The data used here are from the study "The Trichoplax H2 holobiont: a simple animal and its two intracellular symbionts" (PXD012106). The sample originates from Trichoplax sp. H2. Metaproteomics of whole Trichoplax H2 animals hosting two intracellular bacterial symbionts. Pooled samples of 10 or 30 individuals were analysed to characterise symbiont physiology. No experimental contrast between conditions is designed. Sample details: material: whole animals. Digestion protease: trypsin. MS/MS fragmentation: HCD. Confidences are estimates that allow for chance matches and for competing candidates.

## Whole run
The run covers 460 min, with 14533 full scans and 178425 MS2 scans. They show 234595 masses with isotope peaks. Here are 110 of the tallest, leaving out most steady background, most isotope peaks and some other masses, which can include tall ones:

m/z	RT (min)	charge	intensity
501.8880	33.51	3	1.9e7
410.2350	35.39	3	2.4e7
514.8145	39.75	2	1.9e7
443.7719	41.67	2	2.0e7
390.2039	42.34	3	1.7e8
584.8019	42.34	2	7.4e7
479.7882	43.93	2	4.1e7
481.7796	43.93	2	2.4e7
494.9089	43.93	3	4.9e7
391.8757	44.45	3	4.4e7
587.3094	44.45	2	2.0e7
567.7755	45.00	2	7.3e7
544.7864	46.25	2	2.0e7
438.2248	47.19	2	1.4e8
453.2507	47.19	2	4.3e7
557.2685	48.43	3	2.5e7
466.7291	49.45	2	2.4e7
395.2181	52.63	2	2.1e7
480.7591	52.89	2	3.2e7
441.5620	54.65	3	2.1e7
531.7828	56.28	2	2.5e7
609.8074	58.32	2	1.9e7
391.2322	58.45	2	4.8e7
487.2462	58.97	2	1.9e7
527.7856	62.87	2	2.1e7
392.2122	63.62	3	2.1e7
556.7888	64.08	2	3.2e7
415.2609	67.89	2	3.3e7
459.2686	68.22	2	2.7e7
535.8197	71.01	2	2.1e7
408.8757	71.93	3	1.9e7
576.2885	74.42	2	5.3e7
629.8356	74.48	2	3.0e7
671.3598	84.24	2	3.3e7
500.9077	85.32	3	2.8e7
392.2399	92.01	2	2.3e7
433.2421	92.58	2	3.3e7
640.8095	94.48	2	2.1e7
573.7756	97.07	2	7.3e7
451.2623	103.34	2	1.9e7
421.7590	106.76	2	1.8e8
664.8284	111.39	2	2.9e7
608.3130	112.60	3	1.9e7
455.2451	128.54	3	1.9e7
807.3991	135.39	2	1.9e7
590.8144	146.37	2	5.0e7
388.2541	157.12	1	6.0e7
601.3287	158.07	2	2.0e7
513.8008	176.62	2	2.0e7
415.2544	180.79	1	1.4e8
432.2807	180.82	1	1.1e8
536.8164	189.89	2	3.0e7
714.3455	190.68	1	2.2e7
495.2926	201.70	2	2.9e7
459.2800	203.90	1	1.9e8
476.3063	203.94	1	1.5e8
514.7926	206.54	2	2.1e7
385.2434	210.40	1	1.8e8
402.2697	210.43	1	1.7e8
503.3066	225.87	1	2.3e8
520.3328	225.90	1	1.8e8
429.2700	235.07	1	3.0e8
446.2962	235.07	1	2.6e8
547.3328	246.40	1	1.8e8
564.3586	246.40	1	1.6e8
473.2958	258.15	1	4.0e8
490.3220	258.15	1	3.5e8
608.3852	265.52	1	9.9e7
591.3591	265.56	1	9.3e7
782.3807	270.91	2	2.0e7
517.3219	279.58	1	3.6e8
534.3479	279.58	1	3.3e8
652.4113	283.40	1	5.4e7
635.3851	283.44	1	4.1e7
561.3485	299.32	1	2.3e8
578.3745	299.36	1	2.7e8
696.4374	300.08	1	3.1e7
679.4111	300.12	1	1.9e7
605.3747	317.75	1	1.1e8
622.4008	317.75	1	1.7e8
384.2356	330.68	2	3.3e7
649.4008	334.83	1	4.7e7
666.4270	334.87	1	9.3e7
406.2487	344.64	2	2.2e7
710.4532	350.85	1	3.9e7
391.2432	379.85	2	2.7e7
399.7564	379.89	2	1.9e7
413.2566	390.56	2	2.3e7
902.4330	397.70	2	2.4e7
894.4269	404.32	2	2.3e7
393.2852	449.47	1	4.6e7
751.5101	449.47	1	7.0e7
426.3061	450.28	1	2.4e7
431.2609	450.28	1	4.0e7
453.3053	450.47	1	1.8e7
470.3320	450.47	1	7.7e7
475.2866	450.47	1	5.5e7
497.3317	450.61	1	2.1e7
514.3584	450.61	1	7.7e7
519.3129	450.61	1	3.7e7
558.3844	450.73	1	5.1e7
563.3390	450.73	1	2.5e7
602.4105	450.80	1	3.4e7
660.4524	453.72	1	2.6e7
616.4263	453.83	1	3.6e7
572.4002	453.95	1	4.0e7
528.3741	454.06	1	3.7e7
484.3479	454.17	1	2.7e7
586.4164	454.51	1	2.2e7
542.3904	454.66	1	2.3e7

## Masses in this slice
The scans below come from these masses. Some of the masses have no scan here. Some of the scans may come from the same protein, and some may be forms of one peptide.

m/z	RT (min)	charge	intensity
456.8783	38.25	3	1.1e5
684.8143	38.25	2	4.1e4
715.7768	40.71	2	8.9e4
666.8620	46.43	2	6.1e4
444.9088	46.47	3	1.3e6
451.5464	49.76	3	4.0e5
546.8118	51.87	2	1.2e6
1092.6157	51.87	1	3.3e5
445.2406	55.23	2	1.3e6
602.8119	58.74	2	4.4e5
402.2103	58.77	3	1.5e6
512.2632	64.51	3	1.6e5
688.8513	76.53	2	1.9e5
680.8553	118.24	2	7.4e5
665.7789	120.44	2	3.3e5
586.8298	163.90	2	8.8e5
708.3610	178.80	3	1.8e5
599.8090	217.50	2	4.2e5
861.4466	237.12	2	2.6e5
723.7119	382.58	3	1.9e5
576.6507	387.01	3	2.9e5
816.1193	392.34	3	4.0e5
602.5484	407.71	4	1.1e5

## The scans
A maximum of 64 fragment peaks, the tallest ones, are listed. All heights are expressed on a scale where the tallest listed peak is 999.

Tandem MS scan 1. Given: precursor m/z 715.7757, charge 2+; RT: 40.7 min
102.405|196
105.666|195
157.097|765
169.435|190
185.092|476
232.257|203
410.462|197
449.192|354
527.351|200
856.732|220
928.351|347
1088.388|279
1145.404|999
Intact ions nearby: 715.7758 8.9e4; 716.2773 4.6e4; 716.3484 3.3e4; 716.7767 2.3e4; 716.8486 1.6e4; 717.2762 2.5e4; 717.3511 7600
Interpreted peaks:
  449.192 y3 +C(cam)NR
  928.351 y7
  1088.388 y8 +C(cam)
  1145.404 y9 +G
  185.092 b2 +SP
  157.097 a2
Matches: {"SPTGC(cam)SNYDC(cam)NR": "90%"}

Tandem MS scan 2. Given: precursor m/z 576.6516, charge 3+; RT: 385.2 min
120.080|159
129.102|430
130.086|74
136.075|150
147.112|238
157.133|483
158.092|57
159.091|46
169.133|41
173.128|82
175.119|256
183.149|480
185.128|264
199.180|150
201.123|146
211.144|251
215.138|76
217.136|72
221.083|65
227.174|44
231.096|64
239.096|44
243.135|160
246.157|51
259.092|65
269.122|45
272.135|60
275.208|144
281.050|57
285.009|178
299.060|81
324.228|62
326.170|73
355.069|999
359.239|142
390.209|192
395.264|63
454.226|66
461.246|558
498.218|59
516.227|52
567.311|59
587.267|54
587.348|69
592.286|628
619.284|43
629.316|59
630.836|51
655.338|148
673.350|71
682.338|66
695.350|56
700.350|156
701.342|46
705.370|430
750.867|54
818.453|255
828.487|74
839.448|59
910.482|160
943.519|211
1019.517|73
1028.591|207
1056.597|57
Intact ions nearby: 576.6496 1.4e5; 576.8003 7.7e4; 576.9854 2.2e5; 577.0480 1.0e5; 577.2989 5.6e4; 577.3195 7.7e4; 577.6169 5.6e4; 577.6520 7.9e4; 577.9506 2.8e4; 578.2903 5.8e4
Interpreted peaks:
  175.119 y1 +R
  390.209 y3 +TN
  461.246 y4 +A
  592.286 y5 +M
  705.370 y6 +I
  818.453 y7 +L
  1028.591 y9 +PI
  185.128 b2 +AL
  516.227 b5 +ESD
  629.316 b6 +L
  700.350 b7 +A
  910.482 b9 +PI
  158.092 y1-NH3
  272.135 y2-NH3
  498.218 b5-H2O
  682.338 b7-H2O
  157.133 a2
  324.228 internal PIL
  395.264 internal LAPI
Matches: {"ALESDLAPILIMATNR": "99%"}

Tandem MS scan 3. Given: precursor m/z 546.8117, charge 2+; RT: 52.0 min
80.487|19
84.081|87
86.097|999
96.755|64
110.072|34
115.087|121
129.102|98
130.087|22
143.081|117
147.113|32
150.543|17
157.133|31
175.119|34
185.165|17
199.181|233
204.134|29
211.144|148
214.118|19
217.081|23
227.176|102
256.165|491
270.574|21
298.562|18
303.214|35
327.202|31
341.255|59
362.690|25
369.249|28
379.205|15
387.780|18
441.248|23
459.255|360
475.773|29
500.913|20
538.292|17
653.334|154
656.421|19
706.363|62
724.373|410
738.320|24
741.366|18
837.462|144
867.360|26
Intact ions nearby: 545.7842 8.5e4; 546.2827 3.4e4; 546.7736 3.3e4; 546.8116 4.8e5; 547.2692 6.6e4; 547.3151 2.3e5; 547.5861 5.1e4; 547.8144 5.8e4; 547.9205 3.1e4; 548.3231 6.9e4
Interpreted peaks:
  147.113 y1 +K
  204.134 y2 +G
  459.255 y5 +PGT
  653.334 y7 +GH
  724.373 y8 +A
  362.690 y8++
  837.462 y9 +I
  475.773 y10++ +L
  143.081 b2 +AA
  256.165 b3 +L
  369.249 b4 +I
  129.102 y1-H2O
  130.087 y1-NH3
  441.248 y5-H2O
  706.363 y8-H2O
  115.087 a2
  341.255 a4
  538.292 parent-NH3++
  199.181 internal LI-CO
  227.176 internal LI
  379.205 internal IAGH
  84.081 immonium K-NH3
  86.097 immonium L/I
  110.072 immonium H
Matches: {"AALIAGHPGTGK": "99%"}

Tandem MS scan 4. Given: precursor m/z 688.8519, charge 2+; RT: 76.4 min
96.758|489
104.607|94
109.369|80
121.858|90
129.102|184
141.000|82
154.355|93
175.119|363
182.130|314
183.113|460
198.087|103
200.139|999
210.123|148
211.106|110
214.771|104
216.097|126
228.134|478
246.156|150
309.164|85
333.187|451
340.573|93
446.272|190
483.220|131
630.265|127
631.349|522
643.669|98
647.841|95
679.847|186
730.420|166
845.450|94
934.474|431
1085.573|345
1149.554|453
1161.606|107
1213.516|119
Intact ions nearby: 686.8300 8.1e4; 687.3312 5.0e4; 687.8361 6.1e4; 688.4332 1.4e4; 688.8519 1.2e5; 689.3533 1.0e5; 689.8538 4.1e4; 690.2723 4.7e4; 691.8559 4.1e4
Interpreted peaks:
  175.119 y1 +R
  246.156 y2 +A
  333.187 y3 +S
  446.272 y4 +L
  631.349 y6 +GQ
  730.420 y7 +V
  934.474 y9 +GM(ox)
  228.134 b2 +QV
  1085.573 y11-CH4SO
  210.123 b2-H2O
  211.106 b2-NH3
  483.220 b5-NH3
  200.139 a2
  679.847 parent-H2O++
  198.087 internal SQ-H2O
  216.097 internal SQ
Matches: {"QVSQGM(ox)VGQLSAR": "99%"}

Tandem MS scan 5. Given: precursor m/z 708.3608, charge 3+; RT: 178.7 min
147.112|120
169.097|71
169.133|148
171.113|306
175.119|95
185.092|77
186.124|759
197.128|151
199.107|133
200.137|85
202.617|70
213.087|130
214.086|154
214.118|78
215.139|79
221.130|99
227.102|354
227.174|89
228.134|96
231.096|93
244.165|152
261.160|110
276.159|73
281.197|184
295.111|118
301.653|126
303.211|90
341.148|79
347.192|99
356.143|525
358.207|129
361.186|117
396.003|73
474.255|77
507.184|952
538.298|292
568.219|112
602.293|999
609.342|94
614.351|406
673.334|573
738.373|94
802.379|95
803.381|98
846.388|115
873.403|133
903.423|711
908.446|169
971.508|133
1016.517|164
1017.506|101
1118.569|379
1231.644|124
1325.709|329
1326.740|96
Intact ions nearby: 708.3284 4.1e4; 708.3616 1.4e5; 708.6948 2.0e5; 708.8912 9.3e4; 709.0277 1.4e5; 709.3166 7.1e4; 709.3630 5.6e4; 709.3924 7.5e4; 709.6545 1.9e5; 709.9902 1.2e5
Interpreted peaks: no assignments
Matches: no confident match

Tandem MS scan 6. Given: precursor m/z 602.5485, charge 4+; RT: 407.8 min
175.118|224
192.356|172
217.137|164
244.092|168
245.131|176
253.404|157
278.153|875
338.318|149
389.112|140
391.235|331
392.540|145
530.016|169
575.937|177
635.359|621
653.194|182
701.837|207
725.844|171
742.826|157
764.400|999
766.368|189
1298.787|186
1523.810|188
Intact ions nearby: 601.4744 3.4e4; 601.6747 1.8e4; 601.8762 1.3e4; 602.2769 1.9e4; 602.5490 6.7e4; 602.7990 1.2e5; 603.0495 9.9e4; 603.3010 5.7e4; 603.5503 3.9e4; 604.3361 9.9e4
Interpreted peaks:
  278.153 y2 +MK
  391.235 y3 +L
  635.359 y5 +ML
  764.400 y6 +E
  217.137 internal ML-CO
  245.131 internal ML
Matches: {"VC(cam)NHLLDKYEEEIEMLLMK": "60%"}

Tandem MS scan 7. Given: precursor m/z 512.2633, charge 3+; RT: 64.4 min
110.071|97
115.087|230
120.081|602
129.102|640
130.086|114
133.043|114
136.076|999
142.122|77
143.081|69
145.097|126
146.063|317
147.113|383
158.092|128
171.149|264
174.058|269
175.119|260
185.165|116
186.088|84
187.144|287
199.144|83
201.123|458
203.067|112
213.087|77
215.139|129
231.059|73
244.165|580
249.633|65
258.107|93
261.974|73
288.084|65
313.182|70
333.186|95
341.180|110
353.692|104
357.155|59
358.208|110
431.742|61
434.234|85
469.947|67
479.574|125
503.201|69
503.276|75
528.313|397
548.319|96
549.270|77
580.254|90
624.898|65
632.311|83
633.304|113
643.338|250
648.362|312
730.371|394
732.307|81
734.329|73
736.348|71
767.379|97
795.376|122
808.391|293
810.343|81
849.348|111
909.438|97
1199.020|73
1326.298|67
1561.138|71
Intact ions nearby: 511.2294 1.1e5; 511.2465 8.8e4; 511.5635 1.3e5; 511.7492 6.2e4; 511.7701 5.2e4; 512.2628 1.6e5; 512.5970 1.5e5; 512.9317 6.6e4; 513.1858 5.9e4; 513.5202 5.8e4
Interpreted peaks:
  147.113 y1 +K
  244.165 y2 +P
  358.208 y3 +N
  528.313 y5 +AV
  643.338 y6 +D
  730.371 y7 +S
  199.144 b2 +VV
  129.102 y1-H2O
  130.086 y1-NH3
  341.180 y3-NH3
  171.149 a2
  136.076 immonium Y
Matches: {"VVKDEYASDAVNPK": "99%"}

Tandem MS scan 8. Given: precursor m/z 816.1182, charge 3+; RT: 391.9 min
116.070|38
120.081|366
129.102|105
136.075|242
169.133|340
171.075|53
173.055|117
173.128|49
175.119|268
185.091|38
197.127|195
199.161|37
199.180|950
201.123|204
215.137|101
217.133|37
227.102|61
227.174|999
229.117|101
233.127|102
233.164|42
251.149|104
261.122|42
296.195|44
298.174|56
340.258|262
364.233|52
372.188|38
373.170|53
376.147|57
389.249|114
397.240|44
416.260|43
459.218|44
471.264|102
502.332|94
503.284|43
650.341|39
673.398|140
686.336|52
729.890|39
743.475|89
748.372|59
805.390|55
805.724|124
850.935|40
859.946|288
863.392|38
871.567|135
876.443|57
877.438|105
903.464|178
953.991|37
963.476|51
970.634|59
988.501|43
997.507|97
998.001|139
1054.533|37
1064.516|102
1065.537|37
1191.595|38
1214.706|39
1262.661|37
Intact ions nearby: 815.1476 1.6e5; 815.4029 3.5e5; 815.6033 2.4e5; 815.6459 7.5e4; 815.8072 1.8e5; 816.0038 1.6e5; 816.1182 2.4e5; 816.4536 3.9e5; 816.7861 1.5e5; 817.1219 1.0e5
Interpreted peaks:
  175.119 y1 +R
  389.249 y3 +TI
  502.332 y4 +L
  743.475 y6 +QI
  871.567 y7 +K
  970.634 y8 +V
  1214.706 y10 +DE
  729.890 y12++ +DE
  859.946 y14++ +PY
  903.464 y15++ +S
  953.991 y16++ +T
  997.507 y17++ +S
  227.174 b2 +LL
  340.258 b3 +I
  850.935 y14-H2O++
  988.501 y17-H2O++
  199.180 a2
  173.128 internal IS-CO
  185.091 internal SP
  197.127 internal LT-H2O
  201.123 internal IS
  215.137 internal LT
  229.117 internal EV
  233.127 internal PY-CO
  261.122 internal PY
  373.170 internal STSP
  376.147 internal PYD
  136.075 immonium Y
  998.001 y17++ isotope
Matches: {"LLIISTSPYDEDEVKQILTIR": "99%"}

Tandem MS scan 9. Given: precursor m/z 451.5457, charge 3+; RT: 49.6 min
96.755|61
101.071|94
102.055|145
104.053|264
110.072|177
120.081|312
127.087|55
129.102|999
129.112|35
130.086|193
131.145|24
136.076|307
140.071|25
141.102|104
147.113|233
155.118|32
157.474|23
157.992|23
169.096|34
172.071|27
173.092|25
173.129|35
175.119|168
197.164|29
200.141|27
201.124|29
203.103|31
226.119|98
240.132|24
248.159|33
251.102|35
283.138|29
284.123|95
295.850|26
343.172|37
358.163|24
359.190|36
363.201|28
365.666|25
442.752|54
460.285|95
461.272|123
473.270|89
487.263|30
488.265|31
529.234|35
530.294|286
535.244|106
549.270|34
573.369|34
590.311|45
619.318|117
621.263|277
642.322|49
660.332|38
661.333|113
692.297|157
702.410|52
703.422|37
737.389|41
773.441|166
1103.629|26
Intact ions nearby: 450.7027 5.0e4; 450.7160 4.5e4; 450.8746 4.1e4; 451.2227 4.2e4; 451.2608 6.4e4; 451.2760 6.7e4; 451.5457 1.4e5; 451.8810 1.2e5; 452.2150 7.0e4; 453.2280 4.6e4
Interpreted peaks:
  147.113 y1 +K
  248.159 y2 +T
  473.270 y4 +PQ
  530.294 y5 +G
  661.333 y6 +M
  343.172 b3 +ARD
  621.263 b5 +YD
  692.297 b6 +A
  129.102 y1-H2O
  130.086 y1-NH3
  359.190 y3-NH3
  283.138 internal GPQ
  101.071 immonium Q
  104.053 immonium M
  129.112 immonium R
  136.076 immonium Y
Matches: {"ARDYDAMGPQTK": "99%"}

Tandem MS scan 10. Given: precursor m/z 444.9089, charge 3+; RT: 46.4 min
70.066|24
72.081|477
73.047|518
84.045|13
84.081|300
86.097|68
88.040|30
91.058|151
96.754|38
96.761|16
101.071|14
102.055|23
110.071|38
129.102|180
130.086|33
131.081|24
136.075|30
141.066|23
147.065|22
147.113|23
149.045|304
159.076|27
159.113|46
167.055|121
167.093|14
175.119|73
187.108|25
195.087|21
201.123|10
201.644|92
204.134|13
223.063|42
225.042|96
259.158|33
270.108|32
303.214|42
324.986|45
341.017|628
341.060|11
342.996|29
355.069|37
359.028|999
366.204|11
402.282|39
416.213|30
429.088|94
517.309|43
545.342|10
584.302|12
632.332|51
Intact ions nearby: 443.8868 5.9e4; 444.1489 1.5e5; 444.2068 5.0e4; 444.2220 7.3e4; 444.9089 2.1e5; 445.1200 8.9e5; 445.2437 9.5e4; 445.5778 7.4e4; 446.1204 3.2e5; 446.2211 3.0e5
Interpreted peaks:
  175.119 y1 +R
  303.214 y2 +K
  402.282 y3 +V
  201.644 y3++
  517.309 y4 +D
  259.158 y4++
  632.332 y5 +D
  366.204 y6++ +V
  416.213 b4
  584.302 b6-H2O
  72.081 immonium V
  84.045 immonium E-H2O
  84.081 immonium K-NH3
  88.040 immonium D
  102.055 immonium E
Matches: {"KGTEVSVDDVKR": "99%"}

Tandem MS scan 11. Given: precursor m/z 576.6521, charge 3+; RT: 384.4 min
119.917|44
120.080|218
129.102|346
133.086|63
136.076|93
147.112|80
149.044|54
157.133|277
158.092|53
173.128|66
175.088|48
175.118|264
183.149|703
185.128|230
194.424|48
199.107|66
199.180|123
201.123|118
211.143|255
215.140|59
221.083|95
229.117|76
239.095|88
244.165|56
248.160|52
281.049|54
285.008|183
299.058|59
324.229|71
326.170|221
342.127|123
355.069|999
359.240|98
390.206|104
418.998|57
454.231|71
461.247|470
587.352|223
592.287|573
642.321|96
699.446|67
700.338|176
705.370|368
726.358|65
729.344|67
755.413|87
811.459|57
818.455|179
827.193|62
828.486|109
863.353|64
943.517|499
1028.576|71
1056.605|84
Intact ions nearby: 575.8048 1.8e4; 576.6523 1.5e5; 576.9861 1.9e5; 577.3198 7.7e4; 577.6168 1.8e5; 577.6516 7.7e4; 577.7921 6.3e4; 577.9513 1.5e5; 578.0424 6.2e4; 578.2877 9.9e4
Same precursor as scan 2. Shared peaks include that scan's b7, y1, y3, y4, y5, y6, y7 and y9.
Interpreted peaks:
  175.118 y1 +R
  390.206 y3 +TN
  461.247 y4 +A
  592.287 y5 +M
  705.370 y6 +I
  818.455 y7 +L
  1028.576 y9 +PI
  185.128 b2 +AL
  700.338 b7
  158.092 y1-NH3
  157.133 a2
  324.229 internal PIL
Matches: {"ALESDLAPILIMATNR": "99%"}

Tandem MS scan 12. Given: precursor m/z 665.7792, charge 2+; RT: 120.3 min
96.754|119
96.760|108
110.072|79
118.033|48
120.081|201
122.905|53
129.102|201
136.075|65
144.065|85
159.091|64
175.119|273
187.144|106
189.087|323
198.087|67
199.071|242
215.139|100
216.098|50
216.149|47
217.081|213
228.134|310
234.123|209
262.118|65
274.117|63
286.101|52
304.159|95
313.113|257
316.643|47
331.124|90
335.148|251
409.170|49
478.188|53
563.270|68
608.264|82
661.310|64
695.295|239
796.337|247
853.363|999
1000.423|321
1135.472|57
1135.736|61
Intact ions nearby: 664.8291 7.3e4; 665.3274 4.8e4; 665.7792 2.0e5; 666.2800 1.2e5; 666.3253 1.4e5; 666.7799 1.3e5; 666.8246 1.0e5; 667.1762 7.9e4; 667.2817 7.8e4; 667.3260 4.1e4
Interpreted peaks:
  175.119 y1 +R
  335.148 y2 +C(cam)
  608.264 y4 +C(cam)I
  695.295 y5 +S
  796.337 y6 +T
  853.363 y7 +G
  1000.423 y8 +F
  217.081 b2 +DT
  331.124 b3 +N
  478.188 b4 +F
  199.071 b2-H2O
  313.113 b3-H2O
  189.087 a2
  198.087 internal TN-H2O
  216.098 internal TN
  234.123 internal NF-CO
  262.118 internal NF
  120.081 immonium F
Matches: {"DTNFGTSC(cam)IC(cam)R": "99%"}

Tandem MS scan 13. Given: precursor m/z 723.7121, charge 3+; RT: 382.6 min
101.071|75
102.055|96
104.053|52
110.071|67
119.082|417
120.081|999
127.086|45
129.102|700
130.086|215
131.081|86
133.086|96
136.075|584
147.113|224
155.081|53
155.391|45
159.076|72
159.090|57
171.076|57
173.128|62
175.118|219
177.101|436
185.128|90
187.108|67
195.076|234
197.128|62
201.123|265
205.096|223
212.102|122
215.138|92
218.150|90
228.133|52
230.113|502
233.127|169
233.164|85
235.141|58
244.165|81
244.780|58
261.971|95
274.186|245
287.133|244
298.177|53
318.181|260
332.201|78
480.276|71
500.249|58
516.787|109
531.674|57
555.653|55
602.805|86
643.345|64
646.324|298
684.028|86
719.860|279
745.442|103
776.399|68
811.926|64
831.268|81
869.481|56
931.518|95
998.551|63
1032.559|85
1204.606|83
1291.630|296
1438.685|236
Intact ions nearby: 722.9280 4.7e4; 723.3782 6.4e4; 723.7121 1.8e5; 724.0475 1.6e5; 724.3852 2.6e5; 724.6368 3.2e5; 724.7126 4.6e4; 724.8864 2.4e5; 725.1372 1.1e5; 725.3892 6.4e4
Interpreted peaks:
  175.118 y1 +R
  274.186 y2 +V
  745.442 y6
  931.518 y8 +GE
  1032.559 y9 +T
  516.787 y9++
  1204.606 y11 +GD
  602.805 y11++
  1291.630 y12 +S
  646.324 y12++
  719.860 y13++ +F
  776.399 y14++ +L
  811.926 y15++ +A
  230.113 b2 +TQ
  287.133 b3 +G
  212.102 b2-H2O
  318.181 internal GFL
  101.071 immonium Q
  102.055 immonium E
  120.081 immonium F
Matches: {"TQGFLALFSGDTGEIKTEVR": "99%"}

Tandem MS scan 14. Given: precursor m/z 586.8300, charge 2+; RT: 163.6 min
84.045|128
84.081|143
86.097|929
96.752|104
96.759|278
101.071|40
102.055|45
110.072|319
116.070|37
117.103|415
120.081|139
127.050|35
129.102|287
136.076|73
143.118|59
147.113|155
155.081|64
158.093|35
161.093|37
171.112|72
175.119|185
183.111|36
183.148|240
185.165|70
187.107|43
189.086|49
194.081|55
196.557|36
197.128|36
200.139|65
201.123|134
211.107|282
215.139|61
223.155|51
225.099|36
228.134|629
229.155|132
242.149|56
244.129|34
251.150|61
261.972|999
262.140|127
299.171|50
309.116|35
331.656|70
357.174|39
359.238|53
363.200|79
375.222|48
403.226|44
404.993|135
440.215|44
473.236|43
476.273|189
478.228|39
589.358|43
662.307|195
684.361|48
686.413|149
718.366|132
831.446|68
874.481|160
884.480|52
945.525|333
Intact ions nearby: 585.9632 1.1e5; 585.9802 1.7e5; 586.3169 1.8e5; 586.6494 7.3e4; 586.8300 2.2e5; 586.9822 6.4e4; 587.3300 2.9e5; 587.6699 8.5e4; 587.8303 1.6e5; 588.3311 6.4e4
Interpreted peaks:
  147.113 y1 +K
  262.140 y2 +D
  375.222 y3 +I
  476.273 y4 +T
  589.358 y5 +I
  874.481 y8 +GDI
  945.525 y9 +A
  228.134 b2 +VQ
  299.171 b3 +A
  129.102 y1-H2O
  244.129 y2-H2O
  211.107 b2-NH3
  200.139 a2
  357.174 internal AGDI
  84.045 immonium Q-NH3
  84.081 immonium K-NH3
  86.097 immonium L/I
  101.071 immonium Q
Matches: {"VQAGDIITIDK": "99%"}

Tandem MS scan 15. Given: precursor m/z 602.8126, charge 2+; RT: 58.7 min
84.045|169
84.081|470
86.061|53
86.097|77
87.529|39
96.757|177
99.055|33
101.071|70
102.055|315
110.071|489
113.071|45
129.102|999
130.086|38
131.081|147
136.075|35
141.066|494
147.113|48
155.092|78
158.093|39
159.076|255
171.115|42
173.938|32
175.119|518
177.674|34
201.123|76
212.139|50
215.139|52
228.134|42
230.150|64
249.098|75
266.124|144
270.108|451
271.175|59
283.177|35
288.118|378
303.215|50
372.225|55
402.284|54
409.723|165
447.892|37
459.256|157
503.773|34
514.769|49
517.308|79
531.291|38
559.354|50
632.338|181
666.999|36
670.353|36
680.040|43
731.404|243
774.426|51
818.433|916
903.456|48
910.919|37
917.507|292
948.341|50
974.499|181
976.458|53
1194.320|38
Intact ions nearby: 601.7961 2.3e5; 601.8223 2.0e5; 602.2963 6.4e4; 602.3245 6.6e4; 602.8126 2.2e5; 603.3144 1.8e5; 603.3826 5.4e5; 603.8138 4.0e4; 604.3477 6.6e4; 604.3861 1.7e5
Against scan 10, this peptide measures about 128.09 Da lighter. The peaks in common include scan 10's y1, y2, y3, y4 and y5. Shifted by that mass: scan 10's b4 to 288.118 (b3 here).
Interpreted peaks:
  175.119 y1 +R
  303.215 y2 +K
  402.284 y3 +V
  517.308 y4 +D
  632.338 y5 +D
  731.404 y6 +V
  818.433 y7 +S
  409.723 y7++
  917.507 y8 +V
  459.256 y8++
  159.076 b2 +GT
  288.118 b3 +E
  158.093 y1-NH3
  514.769 y9-H2O++
  141.066 b2-H2O
  270.108 b3-H2O
  131.081 a2
  84.045 immonium E-H2O
  84.081 immonium K-NH3
  102.055 immonium E
Matches: {"GTEVSVDDVKR": "99%"}

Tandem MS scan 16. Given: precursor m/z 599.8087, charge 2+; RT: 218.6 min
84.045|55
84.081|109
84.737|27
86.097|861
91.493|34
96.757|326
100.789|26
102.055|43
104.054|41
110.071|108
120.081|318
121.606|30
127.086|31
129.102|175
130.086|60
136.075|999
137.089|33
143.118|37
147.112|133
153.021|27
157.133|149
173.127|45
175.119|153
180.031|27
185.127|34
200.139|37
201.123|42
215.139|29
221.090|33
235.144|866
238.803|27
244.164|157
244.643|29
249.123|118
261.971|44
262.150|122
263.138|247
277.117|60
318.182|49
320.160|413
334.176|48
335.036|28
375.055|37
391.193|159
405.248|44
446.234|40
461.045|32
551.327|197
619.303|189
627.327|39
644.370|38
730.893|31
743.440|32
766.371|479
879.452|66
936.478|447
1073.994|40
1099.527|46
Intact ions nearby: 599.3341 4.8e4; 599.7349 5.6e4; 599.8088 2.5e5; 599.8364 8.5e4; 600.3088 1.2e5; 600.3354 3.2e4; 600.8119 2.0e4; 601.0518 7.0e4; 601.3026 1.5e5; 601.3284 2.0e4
Interpreted peaks:
  175.119 y1 +R
  262.150 y2 +S
  391.193 y3 +E
  619.303 y5 +LD
  766.371 y6 +F
  879.452 y7 +L
  936.478 y8 +G
  263.138 b2 +VY
  320.160 b3 +G
  235.144 a2
  221.090 internal YG
  318.182 internal GLF
  334.176 internal YGL
  84.045 immonium E-H2O
  86.097 immonium L/I
  102.055 immonium E
  120.081 immonium F
  136.075 immonium Y
Matches: {"VYGLFLDESR": "99%"}

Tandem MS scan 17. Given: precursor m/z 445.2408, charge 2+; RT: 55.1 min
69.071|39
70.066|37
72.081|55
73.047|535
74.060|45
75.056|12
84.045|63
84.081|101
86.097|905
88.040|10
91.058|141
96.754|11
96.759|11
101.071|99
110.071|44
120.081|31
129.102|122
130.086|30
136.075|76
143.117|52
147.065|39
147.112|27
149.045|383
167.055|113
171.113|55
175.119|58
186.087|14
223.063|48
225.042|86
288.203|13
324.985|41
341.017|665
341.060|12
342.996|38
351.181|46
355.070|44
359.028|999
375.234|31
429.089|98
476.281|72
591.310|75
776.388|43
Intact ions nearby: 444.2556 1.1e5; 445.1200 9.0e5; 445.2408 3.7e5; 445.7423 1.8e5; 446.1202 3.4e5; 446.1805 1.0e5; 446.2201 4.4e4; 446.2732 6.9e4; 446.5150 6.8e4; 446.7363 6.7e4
Interpreted peaks:
  175.119 y1 +R
  288.203 y2 +L
  375.234 y3 +S
  476.281 y4 +T
  591.310 y5 +D
  776.388 y7 +GQ
  171.113 b2 +IG
  351.181 y6-H2O++
  143.117 a2
  74.060 immonium T
  84.045 immonium Q-NH3
  86.097 immonium L/I
  88.040 immonium D
  101.071 immonium Q
Matches: {"IGQDTSLR": "99%"}

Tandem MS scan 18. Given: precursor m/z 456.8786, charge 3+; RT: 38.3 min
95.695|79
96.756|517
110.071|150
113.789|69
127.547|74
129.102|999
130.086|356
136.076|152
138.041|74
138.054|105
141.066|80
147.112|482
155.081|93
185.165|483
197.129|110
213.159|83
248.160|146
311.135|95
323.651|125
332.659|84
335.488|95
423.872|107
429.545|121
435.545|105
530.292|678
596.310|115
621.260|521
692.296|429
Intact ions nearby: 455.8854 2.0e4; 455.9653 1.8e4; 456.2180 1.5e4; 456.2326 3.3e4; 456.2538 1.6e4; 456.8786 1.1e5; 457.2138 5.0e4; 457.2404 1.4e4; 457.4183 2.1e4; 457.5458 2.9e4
Compared with scan 9, this peptide measures about 16.00 Da heavier. Shared peaks include scan 9's b5, b6, y1, y2 and y5.
Interpreted peaks:
  147.112 y1 +K
  248.160 y2 +T
  530.292 y5 +GPQ
  621.260 b5
  311.135 b5++
  692.296 b6 +A
  129.102 y1-H2O
  130.086 y1-NH3
  435.545 parent-CH4SO+++
  155.081 internal GP
  136.076 immonium Y
Matches: {"ARDYDAM(ox)GPQTK": "90%"}

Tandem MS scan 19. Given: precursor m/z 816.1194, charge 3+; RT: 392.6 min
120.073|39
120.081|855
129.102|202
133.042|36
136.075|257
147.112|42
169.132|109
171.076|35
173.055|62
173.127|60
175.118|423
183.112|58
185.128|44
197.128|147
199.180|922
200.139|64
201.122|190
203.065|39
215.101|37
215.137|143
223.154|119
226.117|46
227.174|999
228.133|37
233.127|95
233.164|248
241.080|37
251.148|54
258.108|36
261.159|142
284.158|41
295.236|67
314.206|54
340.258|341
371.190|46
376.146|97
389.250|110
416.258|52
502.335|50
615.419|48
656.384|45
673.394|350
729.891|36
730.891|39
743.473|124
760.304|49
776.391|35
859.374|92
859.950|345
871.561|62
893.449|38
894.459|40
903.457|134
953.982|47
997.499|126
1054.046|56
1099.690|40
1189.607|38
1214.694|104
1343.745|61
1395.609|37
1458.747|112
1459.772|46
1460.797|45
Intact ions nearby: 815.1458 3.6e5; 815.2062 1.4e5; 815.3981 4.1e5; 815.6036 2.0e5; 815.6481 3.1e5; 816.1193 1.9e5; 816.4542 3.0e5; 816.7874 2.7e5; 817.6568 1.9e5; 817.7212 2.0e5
Same precursor as scan 8. Shared peaks include that scan's y6, y7, y10, y12++, y14++, y15++, y16++ and y17++.
Interpreted peaks:
  175.118 y1 +R
  389.250 y3 +TI
  502.335 y4 +L
  615.419 y5 +I
  743.473 y6 +Q
  871.561 y7 +K
  1099.690 y9 +EV
  1214.694 y10 +D
  1343.745 y11 +E
  729.891 y12++ +D
  859.950 y14++ +PY
  903.457 y15++ +S
  953.982 y16++ +T
  997.499 y17++ +S
  1054.046 y18++ +I
  227.174 b2 +LL
  340.258 b3 +I
  894.459 y15-H2O++
  199.180 a2
  173.127 internal IS-CO
  183.112 internal IS-H2O
  197.128 internal LT-H2O
  201.122 internal IS
  215.137 internal LT
  314.206 internal IIS
  376.146 internal PYD
  136.075 immonium Y
Matches: {"LLIISTSPYDEDEVKQILTIR": "99%"}

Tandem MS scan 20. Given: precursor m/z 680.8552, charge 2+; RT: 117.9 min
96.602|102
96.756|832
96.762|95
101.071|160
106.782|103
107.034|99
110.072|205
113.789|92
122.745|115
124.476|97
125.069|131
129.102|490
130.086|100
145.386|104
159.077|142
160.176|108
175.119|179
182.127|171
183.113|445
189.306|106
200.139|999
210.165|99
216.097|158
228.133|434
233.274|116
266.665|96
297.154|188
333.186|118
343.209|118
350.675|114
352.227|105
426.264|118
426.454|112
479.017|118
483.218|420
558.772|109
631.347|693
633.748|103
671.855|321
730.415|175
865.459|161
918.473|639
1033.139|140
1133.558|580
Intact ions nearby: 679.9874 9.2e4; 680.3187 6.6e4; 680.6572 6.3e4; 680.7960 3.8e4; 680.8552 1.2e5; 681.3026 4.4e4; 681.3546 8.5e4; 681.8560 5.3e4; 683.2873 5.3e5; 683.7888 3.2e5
Compared with scan 4, the neutral mass is about 15.99 Da lighter. Shared peaks include scan 4's b2, y1, y3, y6 and y7. Shifted by that mass: scan 4's y9 to 918.473.
Interpreted peaks:
  175.119 y1 +R
  333.186 y3 +SA
  631.347 y6 +GQL
  730.415 y7 +V
  918.473 y9 +GM
  1133.558 y11 +SQ
  228.133 b2 +QV
  558.772 y11-NH3++
  297.154 b3-H2O
  483.218 b5-NH3
  101.071 a1
  200.139 a2
  671.855 parent-H2O++
  159.077 internal SA
  216.097 internal SQ
Matches: {"QVSQGMVGQLSAR": "99%"}

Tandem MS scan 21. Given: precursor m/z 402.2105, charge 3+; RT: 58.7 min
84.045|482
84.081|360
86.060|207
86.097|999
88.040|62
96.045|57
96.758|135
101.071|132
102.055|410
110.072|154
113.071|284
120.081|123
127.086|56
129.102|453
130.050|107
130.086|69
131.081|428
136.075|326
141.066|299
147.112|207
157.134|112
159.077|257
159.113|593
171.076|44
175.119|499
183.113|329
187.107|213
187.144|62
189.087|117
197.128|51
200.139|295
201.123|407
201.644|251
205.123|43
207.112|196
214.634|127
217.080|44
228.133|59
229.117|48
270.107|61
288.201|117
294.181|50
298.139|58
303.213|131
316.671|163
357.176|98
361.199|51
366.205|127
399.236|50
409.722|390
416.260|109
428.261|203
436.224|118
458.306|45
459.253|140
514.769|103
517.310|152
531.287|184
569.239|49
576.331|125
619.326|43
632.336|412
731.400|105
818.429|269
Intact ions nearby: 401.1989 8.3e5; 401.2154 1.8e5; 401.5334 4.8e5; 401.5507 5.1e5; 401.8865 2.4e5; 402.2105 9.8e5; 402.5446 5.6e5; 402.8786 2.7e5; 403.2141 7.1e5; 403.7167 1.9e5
The same neutral mass as scan 15, in a different charge state and at about the same time. Shared peaks include that scan's y1, y2, y4, y5, y6, y7, y7++ and y8++.
Interpreted peaks:
  175.119 y1 +R
  303.213 y2 +K
  201.644 y3++ +V
  517.310 y4 +D
  632.336 y5 +D
  316.671 y5++
  731.400 y6 +V
  366.205 y6++
  818.429 y7 +S
  409.722 y7++
  459.253 y8++ +V
  159.077 b2 +GT
  514.769 y9-H2O++
  141.066 b2-H2O
  270.107 b3-H2O
  131.081 a2
  84.045 immonium E-H2O
  84.081 immonium K-NH3
  88.040 immonium D
  102.055 immonium E
Matches: {"GTEVSVDDVKR": "99%"}

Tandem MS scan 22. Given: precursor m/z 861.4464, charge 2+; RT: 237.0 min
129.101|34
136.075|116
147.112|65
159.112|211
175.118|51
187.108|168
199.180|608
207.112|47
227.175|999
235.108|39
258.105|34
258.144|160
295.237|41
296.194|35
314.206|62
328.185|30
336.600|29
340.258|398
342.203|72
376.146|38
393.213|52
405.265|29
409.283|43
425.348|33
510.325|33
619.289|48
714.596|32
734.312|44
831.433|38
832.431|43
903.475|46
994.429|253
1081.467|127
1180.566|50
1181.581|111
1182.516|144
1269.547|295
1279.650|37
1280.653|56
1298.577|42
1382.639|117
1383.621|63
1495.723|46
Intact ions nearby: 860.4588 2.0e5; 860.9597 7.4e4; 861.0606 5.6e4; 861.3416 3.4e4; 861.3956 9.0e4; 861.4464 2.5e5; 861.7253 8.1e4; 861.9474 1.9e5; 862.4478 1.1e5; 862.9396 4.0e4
Relative to scan 8, the neutral mass is about 724.45 Da lighter. Recurring here: scan 8's b2 and b3. Shifted by that mass: scan 8's y7 to 147.112 (y1 here).
Interpreted peaks:
  147.112 y1 +K
  619.289 y5
  734.312 y6 +D
  994.429 y8 +PY
  1081.467 y9 +S
  1182.516 y10 +T
  1269.547 y11 +S
  1382.639 y12 +I
  1495.723 y13 +I
  227.175 b2 +LL
  340.258 b3 +I
  129.101 y1-H2O
  199.180 a2
  296.194 internal IIS-H2O
  314.206 internal IIS
  376.146 internal PYD
  136.075 immonium Y
Matches: {"LLIISTSPYDEDEVK": "99%"}

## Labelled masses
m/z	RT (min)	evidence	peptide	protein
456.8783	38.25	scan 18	ARDYDAM(ox)GPQTK	RuvB-like helicase (B3RKS2)
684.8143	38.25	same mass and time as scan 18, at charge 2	ARDYDAM(ox)GPQTK	RuvB-like helicase (B3RKS2)
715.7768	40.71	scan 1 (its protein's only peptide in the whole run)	SPTGC(cam)SNYDC(cam)NR	Protein DD3-3 (B3RUK9) (rests on one peptide)
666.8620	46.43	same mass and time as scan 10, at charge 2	KGTEVSVDDVKR	RuvB-like helicase (B3RKS2)
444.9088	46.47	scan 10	KGTEVSVDDVKR	RuvB-like helicase (B3RKS2)
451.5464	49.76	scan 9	ARDYDAMGPQTK	RuvB-like helicase (B3RKS2)
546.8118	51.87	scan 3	AALIAGHPGTGK	RuvB-like helicase (B3RKS2)
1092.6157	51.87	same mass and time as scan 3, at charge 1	AALIAGHPGTGK	RuvB-like helicase (B3RKS2)
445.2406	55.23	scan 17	IGQDTSLR	RuvB-like helicase (B3RKS2)
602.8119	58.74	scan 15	GTEVSVDDVKR	RuvB-like helicase (B3RKS2)
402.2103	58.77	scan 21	GTEVSVDDVKR	RuvB-like helicase (B3RKS2)
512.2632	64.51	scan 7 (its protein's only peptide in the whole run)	VVKDEYASDAVNPK	EF-hand domain-containing protein (B3S874) (rests on one peptide)
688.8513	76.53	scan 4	QVSQGM(ox)VGQLSAR	RuvB-like helicase (B3RKS2)
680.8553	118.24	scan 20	QVSQGMVGQLSAR	RuvB-like helicase (B3RKS2)
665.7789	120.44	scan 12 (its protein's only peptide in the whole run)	DTNFGTSC(cam)IC(cam)R	Protein BUD31 homolog (B3RPS3) (rests on one peptide)
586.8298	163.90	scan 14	VQAGDIITIDK	RuvB-like helicase (B3RKS2)
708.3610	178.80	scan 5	unassigned	-
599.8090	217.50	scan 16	VYGLFLDESR	RuvB-like helicase (B3RKS2)
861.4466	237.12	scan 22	LLIISTSPYDEDEVK	RuvB-like helicase (B3RKS2)
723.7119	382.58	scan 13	TQGFLALFSGDTGEIKTEVR	RuvB-like helicase (B3RKS2)
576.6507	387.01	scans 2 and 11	ALESDLAPILIMATNR	RuvB-like helicase (B3RKS2)
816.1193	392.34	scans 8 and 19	LLIISTSPYDEDEVKQILTIR	RuvB-like helicase (B3RKS2)
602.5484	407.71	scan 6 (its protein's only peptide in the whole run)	VC(cam)NHLLDKYEEEIEMLLMK (uncertain)	DUF3456 domain-containing protein (B3RQ13), if the peptide is right (rests on one peptide)

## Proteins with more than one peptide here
- Scans 2, 3, 4, 8, 9, 10, 11, 13, 14, 15, 16, 17, 18, 19, 20, 21 and 22: 12 peptides of RuvB-like helicase (TRIADDRAFT_36940, B3RKS2, Trichoplax adhaerens). These scans cover residues 42-54, 73-84, 188-198, 213-224, 255-274, 316-331, 355-375, 394-401 and 418-439 of its 476 residues.